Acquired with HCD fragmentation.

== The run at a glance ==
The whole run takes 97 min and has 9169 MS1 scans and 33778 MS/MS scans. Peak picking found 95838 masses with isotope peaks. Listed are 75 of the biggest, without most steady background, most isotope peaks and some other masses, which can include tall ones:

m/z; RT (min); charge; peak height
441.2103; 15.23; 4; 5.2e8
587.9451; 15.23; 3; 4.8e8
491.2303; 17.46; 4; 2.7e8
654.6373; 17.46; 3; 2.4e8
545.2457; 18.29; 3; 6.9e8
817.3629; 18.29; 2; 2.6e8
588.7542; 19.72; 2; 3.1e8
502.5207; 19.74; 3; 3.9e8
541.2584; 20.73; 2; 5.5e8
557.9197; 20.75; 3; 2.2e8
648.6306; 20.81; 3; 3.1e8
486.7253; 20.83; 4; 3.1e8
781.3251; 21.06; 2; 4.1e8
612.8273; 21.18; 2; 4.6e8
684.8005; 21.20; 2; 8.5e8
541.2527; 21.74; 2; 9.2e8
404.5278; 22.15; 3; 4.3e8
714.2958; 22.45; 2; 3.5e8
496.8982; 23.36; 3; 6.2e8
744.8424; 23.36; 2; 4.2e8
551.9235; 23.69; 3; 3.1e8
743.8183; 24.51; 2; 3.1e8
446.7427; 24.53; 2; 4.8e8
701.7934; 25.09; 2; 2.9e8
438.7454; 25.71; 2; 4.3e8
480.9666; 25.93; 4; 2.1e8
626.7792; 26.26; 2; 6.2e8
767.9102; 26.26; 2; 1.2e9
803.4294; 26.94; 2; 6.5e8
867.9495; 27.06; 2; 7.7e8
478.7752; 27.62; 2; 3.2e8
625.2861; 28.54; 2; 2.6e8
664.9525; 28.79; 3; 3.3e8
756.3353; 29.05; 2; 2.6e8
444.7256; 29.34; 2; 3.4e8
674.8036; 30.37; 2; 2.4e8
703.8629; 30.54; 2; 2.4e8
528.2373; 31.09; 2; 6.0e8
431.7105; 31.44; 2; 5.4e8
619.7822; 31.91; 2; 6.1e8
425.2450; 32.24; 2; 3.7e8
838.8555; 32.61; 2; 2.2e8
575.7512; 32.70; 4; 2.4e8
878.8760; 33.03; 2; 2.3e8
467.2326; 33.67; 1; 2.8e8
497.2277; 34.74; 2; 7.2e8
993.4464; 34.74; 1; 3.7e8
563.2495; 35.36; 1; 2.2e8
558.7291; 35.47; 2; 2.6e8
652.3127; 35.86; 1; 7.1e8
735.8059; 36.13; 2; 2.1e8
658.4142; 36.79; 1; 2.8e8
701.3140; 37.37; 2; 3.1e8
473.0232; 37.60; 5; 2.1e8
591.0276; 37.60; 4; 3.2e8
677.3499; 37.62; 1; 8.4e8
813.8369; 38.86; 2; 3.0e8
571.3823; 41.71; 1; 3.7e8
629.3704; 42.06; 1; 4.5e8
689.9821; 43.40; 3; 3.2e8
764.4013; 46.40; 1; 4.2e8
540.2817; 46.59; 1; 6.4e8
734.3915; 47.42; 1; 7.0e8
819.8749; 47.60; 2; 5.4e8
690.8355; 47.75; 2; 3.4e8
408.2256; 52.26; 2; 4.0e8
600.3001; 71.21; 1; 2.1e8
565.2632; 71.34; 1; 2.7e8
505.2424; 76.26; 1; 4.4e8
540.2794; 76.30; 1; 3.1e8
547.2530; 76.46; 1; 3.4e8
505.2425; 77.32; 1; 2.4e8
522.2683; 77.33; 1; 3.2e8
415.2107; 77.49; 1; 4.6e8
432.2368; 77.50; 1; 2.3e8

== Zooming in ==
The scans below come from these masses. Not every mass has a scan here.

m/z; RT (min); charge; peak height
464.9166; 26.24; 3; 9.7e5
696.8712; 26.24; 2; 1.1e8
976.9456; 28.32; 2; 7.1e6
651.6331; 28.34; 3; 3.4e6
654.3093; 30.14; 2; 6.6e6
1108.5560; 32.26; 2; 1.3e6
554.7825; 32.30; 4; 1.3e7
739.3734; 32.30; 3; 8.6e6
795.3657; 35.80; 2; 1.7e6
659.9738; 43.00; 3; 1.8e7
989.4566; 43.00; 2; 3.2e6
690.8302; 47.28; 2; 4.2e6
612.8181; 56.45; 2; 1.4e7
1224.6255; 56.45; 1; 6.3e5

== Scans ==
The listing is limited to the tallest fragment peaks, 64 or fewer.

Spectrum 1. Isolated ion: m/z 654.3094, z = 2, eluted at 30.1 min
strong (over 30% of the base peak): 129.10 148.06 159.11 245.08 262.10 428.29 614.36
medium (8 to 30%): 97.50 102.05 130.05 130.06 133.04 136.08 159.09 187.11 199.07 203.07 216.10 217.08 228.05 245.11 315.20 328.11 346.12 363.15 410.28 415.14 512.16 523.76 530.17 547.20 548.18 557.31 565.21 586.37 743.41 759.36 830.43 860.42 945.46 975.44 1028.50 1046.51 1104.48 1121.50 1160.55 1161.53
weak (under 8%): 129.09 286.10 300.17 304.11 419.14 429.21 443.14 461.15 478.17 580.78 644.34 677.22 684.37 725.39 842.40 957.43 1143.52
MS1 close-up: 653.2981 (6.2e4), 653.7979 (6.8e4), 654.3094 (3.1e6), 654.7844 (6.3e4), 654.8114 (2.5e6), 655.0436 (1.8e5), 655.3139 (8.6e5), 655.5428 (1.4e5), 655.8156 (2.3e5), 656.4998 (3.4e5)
Matched peaks: y1 (148.06), y2 (262.10), y3 (363.15), y4 (478.17), y5 (565.21), y9 (1121.50), b2 (187.11), b3 (315.20), b4 (428.29), b5 (614.36), b6 (743.41), b7 (830.43), b8 (945.46), b9 (1046.51), b9²⁺ (523.76), b10 (1160.55), b10²⁺ (580.78), y1-H2O (130.05), y2-NH3 (245.08), y3-NH3 (346.12), y4-NH3 (461.15), y5-H2O (547.20), y5-NH3 (548.18), y6-NH3 (677.22), y9-NH3 (1104.48), b4-H2O (410.28), b6-H2O (725.39), b9-H2O (1028.50), b10-NH3 (1143.52), a2 (159.11), a5 (586.37), int ES-H2O (199.07), int SD (203.07), int TN (216.10), int ES (217.08), int SDT-H2O (286.10), int LW (300.17), int SDT (304.11), int LWE (429.21), immonium E (102.05), immonium W (159.09)
Peptide call: SVKLWESDTNE (prob. 0.99)

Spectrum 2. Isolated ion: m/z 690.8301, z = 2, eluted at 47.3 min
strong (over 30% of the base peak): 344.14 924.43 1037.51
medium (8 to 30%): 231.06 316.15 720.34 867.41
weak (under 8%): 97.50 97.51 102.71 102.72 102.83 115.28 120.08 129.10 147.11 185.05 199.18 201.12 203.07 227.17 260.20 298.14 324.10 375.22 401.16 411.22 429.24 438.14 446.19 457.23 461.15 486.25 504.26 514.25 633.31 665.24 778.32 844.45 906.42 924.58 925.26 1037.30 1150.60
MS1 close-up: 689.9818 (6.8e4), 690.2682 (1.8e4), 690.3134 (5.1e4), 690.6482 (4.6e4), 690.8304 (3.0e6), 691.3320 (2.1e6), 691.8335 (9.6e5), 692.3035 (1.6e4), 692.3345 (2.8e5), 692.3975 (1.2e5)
Matched peaks: y1 (147.11), y2 (260.20), y3 (375.22), y4 (504.26), y5 (633.31), y6 (720.34), y7 (867.41), y8 (924.43), y9 (1037.51), y10 (1150.60), b2 (231.06), b3 (344.14), b4 (457.23), b5 (514.25), y1-H2O (129.10), y4-H2O (486.25), y8-H2O (906.42), a2 (203.07), a3 (316.15), a4 (429.24), int LL-CO (199.18), int LL (227.17), int SEED (461.15), immonium F (120.08)
Peptide call: DDLLGFSEEDLK (prob. 0.99)

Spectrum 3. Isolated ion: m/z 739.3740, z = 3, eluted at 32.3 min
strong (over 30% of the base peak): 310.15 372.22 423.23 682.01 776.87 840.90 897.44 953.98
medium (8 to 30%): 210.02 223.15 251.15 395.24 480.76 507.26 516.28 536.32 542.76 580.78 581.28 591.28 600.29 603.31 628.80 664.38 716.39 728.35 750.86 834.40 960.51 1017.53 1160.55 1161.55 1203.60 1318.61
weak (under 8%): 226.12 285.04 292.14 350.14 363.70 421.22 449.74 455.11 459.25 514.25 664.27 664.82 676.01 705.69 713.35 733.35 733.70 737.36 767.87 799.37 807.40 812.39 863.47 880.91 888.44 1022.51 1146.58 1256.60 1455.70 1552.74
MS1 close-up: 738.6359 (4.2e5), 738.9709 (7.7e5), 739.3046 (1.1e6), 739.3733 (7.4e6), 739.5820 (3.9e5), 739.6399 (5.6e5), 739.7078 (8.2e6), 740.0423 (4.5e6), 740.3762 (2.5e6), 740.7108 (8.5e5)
Matched peaks: y4 (372.22), y5 (459.25), y6 (516.28), y7 (603.31), y8 (716.39), y9 (863.47), y10 (960.51), y10²⁺ (480.76), y11 (1017.53), y12 (1146.58), y13 (1203.60), y14 (1318.61), y15²⁺ (728.35), y16 (1552.74), y16²⁺ (776.87), y17²⁺ (812.39), y18²⁺ (840.90), y19²⁺ (897.44), y20²⁺ (953.98), y21²⁺ (1022.51), y21³⁺ (682.01), y22³⁺ (705.69), b3 (310.15), b4 (423.23), b5 (536.32), b7 (664.38), b9²⁺ (449.74), b10²⁺ (507.26), b12²⁺ (600.29), b13 (1256.60), b13²⁺ (628.80), b15²⁺ (750.86), b16²⁺ (807.40), y16-H2O²⁺ (767.87), y19-H2O²⁺ (888.44), b3-H2O (292.14), b12-H2O²⁺ (591.28), a4 (395.24), precursor-NH3³⁺ (733.70), int HL-CO (223.15), int GAP (226.12), int HL (251.15), int PHD (350.14)
Peptide call: TAHLIGAPHDGEGPFLSGSPGAK (prob. 0.99)

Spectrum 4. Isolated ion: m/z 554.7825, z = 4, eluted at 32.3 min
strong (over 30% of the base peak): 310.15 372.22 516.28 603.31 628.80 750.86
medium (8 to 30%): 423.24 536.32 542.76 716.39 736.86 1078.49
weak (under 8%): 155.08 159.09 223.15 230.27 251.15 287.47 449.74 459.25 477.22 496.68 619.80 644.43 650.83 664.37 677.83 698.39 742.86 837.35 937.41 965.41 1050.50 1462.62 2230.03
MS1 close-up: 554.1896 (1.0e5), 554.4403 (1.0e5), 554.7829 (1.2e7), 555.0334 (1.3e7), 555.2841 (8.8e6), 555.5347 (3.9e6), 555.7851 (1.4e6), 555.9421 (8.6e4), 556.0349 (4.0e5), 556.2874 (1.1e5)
The same neutral mass as scan 3, in a different charge state and at about the same time. The peaks in common include scan 3's b9²⁺, b13²⁺, b15²⁺, y4, y5, y6, y7 and y8.
Matched peaks: y4 (372.22), y5 (459.25), y6 (516.28), y7 (603.31), y8 (716.39), b3 (310.15), b4 (423.24), b5 (536.32), b7 (664.37), b9²⁺ (449.74), b13²⁺ (628.80), b15²⁺ (750.86), y8-H2O (698.39), b2-H2O (155.08), b13-H2O²⁺ (619.80), int HL-CO (223.15), int HL (251.15)
Peptide call: TAHLIGAPHDGEGPFLSGSPGAK (prob. 0.99)

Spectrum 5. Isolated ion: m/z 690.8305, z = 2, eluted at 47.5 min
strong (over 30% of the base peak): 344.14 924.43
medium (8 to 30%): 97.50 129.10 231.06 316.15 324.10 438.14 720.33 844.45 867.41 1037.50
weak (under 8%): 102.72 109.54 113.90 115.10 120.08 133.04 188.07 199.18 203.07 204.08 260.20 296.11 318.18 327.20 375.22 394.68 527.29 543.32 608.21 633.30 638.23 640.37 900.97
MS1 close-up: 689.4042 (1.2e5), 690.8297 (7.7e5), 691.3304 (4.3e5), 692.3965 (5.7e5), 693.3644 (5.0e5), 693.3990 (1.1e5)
The same precursor as scan 2 and at about the same time. Shared peaks include that scan's b3, y2, y3, y5, y6, y7, y8 and y9.
Matched peaks: y2 (260.20), y3 (375.22), y5 (633.30), y6 (720.33), y7 (867.41), y8 (924.43), y9 (1037.50), b2 (231.06), b3 (344.14), y1-H2O (129.10), a2 (203.07), a3 (316.15), int LGF (318.18), immonium F (120.08)
Peptide call: DDLLGFSEEDLK (prob. 0.99)

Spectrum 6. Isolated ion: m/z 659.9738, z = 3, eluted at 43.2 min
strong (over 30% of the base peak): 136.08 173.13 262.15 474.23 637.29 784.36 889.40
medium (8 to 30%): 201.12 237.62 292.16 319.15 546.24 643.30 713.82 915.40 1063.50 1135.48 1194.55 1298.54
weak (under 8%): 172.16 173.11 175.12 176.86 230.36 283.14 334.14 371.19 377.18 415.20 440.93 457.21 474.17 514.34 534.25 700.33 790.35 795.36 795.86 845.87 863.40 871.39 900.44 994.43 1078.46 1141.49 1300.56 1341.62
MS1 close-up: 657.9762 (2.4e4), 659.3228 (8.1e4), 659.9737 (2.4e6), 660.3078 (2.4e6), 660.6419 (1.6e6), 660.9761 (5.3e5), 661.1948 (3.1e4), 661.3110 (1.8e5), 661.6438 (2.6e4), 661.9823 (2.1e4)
Matched peaks: y1 (175.12), y2 (262.15), y3 (377.18), y4 (474.23), y4²⁺ (237.62), y5 (637.29), y5²⁺ (319.15), y6 (784.36), y7 (915.40), y8 (1078.46), y9 (1135.48), y10 (1298.54), y11²⁺ (713.82), y12²⁺ (795.36), y13²⁺ (845.87), y14²⁺ (889.40), b2 (201.12), b8 (900.44), b9 (1063.50), b10 (1194.55), b11 (1341.62), y4-NH3 (457.21), b4-H2O (371.19), b5-H2O (534.25), a2 (173.13), int YK (292.16), immonium Y (136.08), y12²⁺ iso1 (795.86)
Peptide call: SLSTYKYGYMFYPDSR (prob. 0.99)

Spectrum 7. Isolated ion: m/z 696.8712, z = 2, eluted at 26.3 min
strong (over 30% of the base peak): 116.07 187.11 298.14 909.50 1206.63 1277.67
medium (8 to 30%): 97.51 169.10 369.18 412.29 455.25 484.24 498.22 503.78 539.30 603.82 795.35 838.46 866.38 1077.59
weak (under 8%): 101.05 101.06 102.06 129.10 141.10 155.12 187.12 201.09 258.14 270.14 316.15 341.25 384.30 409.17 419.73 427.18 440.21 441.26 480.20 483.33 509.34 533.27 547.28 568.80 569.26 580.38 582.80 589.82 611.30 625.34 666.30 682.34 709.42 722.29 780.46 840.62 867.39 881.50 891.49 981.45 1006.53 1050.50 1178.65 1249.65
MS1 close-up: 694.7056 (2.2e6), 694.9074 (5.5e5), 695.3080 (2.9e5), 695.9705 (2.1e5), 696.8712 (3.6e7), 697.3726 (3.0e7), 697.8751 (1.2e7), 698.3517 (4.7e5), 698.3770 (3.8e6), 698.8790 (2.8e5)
Matched peaks: y1 (116.07), y2 (187.11), y3 (316.15), y5 (484.24), y10 (981.45), b3 (341.25), b4 (412.29), b5 (509.34), b6 (580.38), b7 (709.42), b8 (838.46), b8²⁺ (419.73), b9 (909.50), b9²⁺ (455.25), b10²⁺ (503.78), b11 (1077.59), b11²⁺ (539.30), b12 (1206.63), b12²⁺ (603.82), b13 (1277.67), y2-H2O (169.10), y3-H2O (298.14), y4-H2O (369.18), y7-H2O (666.30), y8-H2O (795.35), b9-H2O (891.49), a4 (384.30), a9 (881.50), int AE (201.09), int PAEE (427.18), int PAEEA (498.22), immonium E (102.06)
Peptide call: KVLAPAEEAPAEAP (prob. 0.99)

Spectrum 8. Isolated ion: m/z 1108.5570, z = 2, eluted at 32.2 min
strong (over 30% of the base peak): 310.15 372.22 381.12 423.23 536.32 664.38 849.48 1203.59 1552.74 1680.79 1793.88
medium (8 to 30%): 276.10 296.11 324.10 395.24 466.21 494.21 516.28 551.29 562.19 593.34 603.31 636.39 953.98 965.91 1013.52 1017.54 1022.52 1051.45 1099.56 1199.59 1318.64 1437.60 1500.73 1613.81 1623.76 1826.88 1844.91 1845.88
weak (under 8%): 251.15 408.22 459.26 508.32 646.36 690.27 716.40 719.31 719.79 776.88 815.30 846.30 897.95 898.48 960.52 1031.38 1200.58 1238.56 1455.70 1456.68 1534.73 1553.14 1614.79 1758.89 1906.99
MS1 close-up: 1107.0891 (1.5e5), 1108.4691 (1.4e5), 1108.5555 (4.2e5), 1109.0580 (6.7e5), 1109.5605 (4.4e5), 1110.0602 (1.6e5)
Same neutral mass as scan 3, in a different charge state and at about the same time. The peaks in common include that scan's y10, y11, y13, y14, y16, y16²⁺, y20²⁺ and y21²⁺.
Matched peaks: y4 (372.22), y5 (459.26), y6 (516.28), y7 (603.31), y8 (716.40), y10 (960.52), y11 (1017.54), y13 (1203.59), y14 (1318.64), y15 (1455.70), y16 (1552.74), y16²⁺ (776.88), y17 (1623.76), y18 (1680.79), y19 (1793.88), y20 (1906.99), y20²⁺ (953.98), y21²⁺ (1022.52), b3 (310.15), b4 (423.23), b5 (536.32), b6 (593.34), b7 (664.38), b9 (898.48), b10 (1013.52), b12 (1199.59), b15 (1500.73), b16 (1613.81), b19 (1844.91), y16-H2O (1534.73), b7-H2O (646.36), b19-H2O (1826.88), a4 (395.24), a5 (508.32), a7 (636.39), precursor-H2O²⁺ (1099.56), int HL (251.15)
Peptide call: TAHLIGAPHDGEGPFLSGSPGAK (prob. 0.99)

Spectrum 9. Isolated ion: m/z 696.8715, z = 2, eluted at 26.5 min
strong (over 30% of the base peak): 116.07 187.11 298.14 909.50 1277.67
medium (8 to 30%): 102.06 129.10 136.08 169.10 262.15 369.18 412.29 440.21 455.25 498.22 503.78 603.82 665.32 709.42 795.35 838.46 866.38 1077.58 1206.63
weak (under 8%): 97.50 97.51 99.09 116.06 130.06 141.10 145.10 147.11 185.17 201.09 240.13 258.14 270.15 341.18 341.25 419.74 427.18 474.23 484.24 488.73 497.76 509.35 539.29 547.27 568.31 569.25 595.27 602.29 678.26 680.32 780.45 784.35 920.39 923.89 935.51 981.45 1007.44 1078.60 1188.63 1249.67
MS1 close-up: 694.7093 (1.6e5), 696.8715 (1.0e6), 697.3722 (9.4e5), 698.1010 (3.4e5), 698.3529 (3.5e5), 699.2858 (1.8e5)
The same precursor as scan 7 and at about the same time. The peaks in common include scan 7's b11²⁺, b12, b12²⁺, b13, y1, y2, y5 and y10.
Matched peaks: y1 (116.07), y2 (187.11), y5 (484.24), y10 (981.45), b3 (341.25), b4 (412.29), b5 (509.35), b7 (709.42), b8 (838.46), b8²⁺ (419.74), b9 (909.50), b9²⁺ (455.25), b10²⁺ (503.78), b11 (1077.58), b11²⁺ (539.29), b12 (1206.63), b12²⁺ (603.82), b13 (1277.67), y2-H2O (169.10), y3-H2O (298.14), y4-H2O (369.18), y8-H2O (795.35), y9-H2O (866.38), b12-H2O (1188.63), a13 (1249.67), int AE (201.09), int APA (240.13), int PAEE (427.18), int PAEEA (498.22), int PAEEAP (595.27), immonium E (102.06)
Peptide call: KVLAPAEEAPAEAP (prob. 0.99)

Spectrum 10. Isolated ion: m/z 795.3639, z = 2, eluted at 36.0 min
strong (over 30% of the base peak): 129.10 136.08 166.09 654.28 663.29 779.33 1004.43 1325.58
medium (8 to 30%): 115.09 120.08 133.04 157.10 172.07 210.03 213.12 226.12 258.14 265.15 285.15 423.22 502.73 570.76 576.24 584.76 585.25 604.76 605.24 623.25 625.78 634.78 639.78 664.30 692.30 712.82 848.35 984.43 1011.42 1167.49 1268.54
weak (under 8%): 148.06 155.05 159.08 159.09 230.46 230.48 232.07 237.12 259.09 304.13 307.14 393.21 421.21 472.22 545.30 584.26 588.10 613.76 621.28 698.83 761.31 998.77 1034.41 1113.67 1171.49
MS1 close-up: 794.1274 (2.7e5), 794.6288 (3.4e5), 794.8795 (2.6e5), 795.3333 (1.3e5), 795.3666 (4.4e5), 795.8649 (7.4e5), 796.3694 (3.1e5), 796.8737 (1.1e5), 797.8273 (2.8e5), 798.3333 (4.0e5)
Matched peaks: y1 (166.09), y2 (265.15), y4 (423.22), b2 (157.10), b7 (692.30), b8 (779.33), b10 (1004.43), b10²⁺ (502.73), b11 (1167.49), b11²⁺ (584.26), b12 (1268.54), b12²⁺ (634.78), b13 (1325.58), b13²⁺ (663.29), b14²⁺ (712.82), b8-H2O (761.31), b12-H2O²⁺ (625.78), b13-H2O²⁺ (654.28), a2 (129.10), a7 (664.30), int TG (159.08), int PQ (226.12), int TGV (258.14), int YTGV (421.21), immonium F (120.08), immonium Y (136.08), b11²⁺ iso1 (584.76)
Peptide call: GVPHDGESPQYTGVF (prob. 0.95)

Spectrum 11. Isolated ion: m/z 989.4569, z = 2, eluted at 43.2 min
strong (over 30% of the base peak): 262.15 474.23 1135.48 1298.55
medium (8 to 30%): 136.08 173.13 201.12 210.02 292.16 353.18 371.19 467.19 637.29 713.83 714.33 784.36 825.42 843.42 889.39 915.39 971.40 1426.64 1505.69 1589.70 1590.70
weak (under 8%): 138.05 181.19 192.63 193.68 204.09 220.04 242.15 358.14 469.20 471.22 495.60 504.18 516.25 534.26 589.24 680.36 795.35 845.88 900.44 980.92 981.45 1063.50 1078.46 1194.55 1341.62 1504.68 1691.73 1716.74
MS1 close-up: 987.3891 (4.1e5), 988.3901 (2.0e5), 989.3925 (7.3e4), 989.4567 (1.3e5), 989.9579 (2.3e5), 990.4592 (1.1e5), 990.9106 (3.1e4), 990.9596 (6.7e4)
Same neutral mass as scan 6, at another charge and at about the same time. Shared peaks include that scan's y7, y8, y9, y10, y11²⁺, y12²⁺, y13²⁺ and y14²⁺.
Matched peaks: y2 (262.15), y4 (474.23), y5 (637.29), y6 (784.36), y7 (915.39), y8 (1078.46), y9 (1135.48), y10 (1298.55), y11 (1426.64), y11²⁺ (713.83), y12 (1589.70), y12²⁺ (795.35), y13²⁺ (845.88), y14²⁺ (889.39), b2 (201.12), b6 (680.36), b7 (843.42), b8 (900.44), b9 (1063.50), b10 (1194.55), b11 (1341.62), b12 (1504.68), b14 (1716.74), b4-H2O (371.19), b5-H2O (534.26), b7-H2O (825.42), a2 (173.13), precursor-NH3²⁺ (980.92), int YK (292.16), immonium Y (136.08), y11²⁺ iso1 (714.33), b12 iso1 (1505.69), y12 iso1 (1590.70)
Peptide call: SLSTYKYGYMFYPDSR (prob. 0.99)

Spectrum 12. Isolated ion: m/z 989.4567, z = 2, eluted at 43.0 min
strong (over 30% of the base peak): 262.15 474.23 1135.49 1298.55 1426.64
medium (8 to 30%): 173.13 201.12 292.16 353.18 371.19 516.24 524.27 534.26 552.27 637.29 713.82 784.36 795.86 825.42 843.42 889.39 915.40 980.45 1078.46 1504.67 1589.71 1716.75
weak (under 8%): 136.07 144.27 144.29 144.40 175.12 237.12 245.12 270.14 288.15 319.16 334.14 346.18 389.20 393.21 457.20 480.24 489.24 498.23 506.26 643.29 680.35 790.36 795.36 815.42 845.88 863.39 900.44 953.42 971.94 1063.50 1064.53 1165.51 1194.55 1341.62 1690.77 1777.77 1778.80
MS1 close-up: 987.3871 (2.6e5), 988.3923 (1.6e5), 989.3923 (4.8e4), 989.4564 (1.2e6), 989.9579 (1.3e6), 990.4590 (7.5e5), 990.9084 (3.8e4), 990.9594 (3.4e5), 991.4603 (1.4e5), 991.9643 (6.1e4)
The same precursor as scan 11 and at about the same time. Shared peaks include that scan's y9, y10, y11, y11²⁺, y12, y12²⁺, y13²⁺ and y14²⁺.
Matched peaks: y1 (175.12), y2 (262.15), y4 (474.23), y5 (637.29), y6 (784.36), y7 (915.40), y8 (1078.46), y9 (1135.49), y10 (1298.55), y11 (1426.64), y11²⁺ (713.82), y12 (1589.71), y12²⁺ (795.36), y13 (1690.77), y13²⁺ (845.88), y14²⁺ (889.39), b2 (201.12), b3 (288.15), b4 (389.20), b5 (552.27), b6 (680.35), b7 (843.42), b8 (900.44), b9 (1063.50), b10 (1194.55), b11 (1341.62), b12 (1504.67), b14 (1716.75), y2-NH3 (245.12), y4-NH3 (457.20), b3-H2O (270.14), b4-H2O (371.19), b5-H2O (534.26), b7-H2O (825.42), a2 (173.13), a5 (524.27), a7 (815.42), precursor-H2O²⁺ (980.45), int YK (292.16), int TYK (393.21), int STYK (480.24), immonium Y (136.07), y12²⁺ iso1 (795.86)
Peptide call: SLSTYKYGYMFYPDSR (prob. 0.99)

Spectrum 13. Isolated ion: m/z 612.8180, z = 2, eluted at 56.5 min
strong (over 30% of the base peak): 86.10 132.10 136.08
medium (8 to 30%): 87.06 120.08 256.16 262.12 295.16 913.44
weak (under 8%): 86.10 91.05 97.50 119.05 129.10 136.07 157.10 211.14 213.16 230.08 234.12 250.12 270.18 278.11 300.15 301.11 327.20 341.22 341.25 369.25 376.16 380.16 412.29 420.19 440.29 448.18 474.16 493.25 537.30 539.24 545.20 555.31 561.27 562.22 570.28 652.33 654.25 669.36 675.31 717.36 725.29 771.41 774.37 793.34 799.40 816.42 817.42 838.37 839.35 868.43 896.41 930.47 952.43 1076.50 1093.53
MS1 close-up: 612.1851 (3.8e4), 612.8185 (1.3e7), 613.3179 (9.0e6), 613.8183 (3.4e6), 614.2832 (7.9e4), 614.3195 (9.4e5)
Matched peaks: y1 (132.10), y2 (295.16), b2 (157.10), b3 (256.16), b4 (369.25), b5 (440.29), b6 (555.31), b7 (669.36), b8 (816.42), b9 (930.47), b10 (1093.53), y7-H2O (838.37), y7-NH3 (839.35), y8-NH3 (952.43), b6-H2O (537.30), b7-NH3 (652.33), b8-NH3 (799.40), b9-NH3 (913.44), b10-NH3 (1076.50), a2 (129.10), a4 (341.25), a5 (412.29), int VL (213.16), int DN (230.08), int NF-CO (234.12), int NY-CO (250.12), int NF (262.12), int GVL (270.18), int NY (278.11), int LAD (300.15), int ADN (301.11), int GVLA (341.22), int NFN (376.16), int ADNF (448.18), immonium L/I (86.10), immonium N (87.06), immonium F (120.08), immonium Y (136.08)
Peptide call: VGVLADNFNYL (prob. 0.99)

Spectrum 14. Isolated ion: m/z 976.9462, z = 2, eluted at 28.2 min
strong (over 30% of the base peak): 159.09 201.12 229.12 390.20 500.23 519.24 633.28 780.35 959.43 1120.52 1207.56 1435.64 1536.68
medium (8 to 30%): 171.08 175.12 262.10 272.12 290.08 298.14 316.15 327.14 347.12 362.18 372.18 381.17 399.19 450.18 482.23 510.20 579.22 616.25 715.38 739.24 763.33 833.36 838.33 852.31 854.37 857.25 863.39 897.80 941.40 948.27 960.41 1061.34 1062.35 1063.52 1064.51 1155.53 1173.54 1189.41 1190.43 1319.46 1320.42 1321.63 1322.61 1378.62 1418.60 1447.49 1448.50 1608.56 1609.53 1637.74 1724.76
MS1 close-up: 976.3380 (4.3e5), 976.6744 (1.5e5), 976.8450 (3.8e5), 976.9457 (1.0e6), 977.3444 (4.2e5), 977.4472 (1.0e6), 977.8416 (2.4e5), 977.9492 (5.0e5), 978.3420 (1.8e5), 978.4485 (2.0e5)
Matched peaks: y2 (262.10), y3 (390.20), y4 (519.24), y5 (633.28), y6 (780.35), y10 (1120.52), y11 (1207.56), y13 (1378.62), y14 (1435.64), y15 (1536.68), y16 (1637.74), y17 (1724.76), b2 (229.12), b3 (316.15), b9 (833.36), b13 (1173.54), y3-H2O (372.18), y5-NH3 (616.25), y6-NH3 (763.33), y8-NH3 (959.43), y14-NH3 (1418.60), y17-NH3²⁺ (854.37), b3-H2O (298.14), b4-H2O (399.19), b5-H2O (500.23), b13-H2O (1155.53), a2 (201.12), int PVFNEK (715.38)
Peptide call: DLSTTGGNSGSPVFNEKNE (prob. 0.99)

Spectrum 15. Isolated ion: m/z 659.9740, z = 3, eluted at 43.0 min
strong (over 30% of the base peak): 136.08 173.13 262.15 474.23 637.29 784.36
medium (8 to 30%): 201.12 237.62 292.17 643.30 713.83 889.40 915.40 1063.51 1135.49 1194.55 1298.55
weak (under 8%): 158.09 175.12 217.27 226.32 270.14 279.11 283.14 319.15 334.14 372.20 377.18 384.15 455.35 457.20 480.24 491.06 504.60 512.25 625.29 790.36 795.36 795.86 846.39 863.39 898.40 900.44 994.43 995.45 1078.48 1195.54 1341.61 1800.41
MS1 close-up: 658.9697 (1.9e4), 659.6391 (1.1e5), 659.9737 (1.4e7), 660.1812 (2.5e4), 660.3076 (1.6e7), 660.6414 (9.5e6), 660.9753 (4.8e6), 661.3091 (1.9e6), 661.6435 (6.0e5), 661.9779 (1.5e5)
The same precursor as scan 6 and at about the same time. Shared peaks include scan 6's y5²⁺, y6, y7, y9, y10, y11²⁺, y12²⁺ and y14²⁺.
Matched peaks: y1 (175.12), y2 (262.15), y3 (377.18), y4 (474.23), y4²⁺ (237.62), y5 (637.29), y5²⁺ (319.15), y6 (784.36), y7 (915.40), y9 (1135.49), y10 (1298.55), y11²⁺ (713.83), y12²⁺ (795.36), y14²⁺ (889.40), b2 (201.12), b8 (900.44), b9 (1063.51), b10 (1194.55), b11 (1341.61), y1-NH3 (158.09), y4-NH3 (457.20), b3-H2O (270.14), a2 (173.13), int MF (279.11), int YK (292.17), int YGY (384.15), int STYK (480.24), int YKYG (512.25), immonium Y (136.08), y12²⁺ iso1 (795.86)
Peptide call: SLSTYKYGYMFYPDSR (prob. 0.99)

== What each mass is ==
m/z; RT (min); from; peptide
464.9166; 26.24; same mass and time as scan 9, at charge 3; KVLAPAEEAPAEAP
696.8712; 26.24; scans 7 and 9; KVLAPAEEAPAEAP
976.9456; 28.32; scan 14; DLSTTGGNSGSPVFNEKNE
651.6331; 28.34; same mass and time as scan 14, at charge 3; DLSTTGGNSGSPVFNEKNE
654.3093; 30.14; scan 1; SVKLWESDTNE
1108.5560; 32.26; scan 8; TAHLIGAPHDGEGPFLSGSPGAK
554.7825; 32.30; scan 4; TAHLIGAPHDGEGPFLSGSPGAK
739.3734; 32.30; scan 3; TAHLIGAPHDGEGPFLSGSPGAK
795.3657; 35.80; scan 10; GVPHDGESPQYTGVF
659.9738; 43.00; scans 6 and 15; SLSTYKYGYMFYPDSR
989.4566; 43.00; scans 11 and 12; SLSTYKYGYMFYPDSR
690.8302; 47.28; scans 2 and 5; DDLLGFSEEDLK
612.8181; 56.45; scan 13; VGVLADNFNYL
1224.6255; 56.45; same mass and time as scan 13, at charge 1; VGVLADNFNYL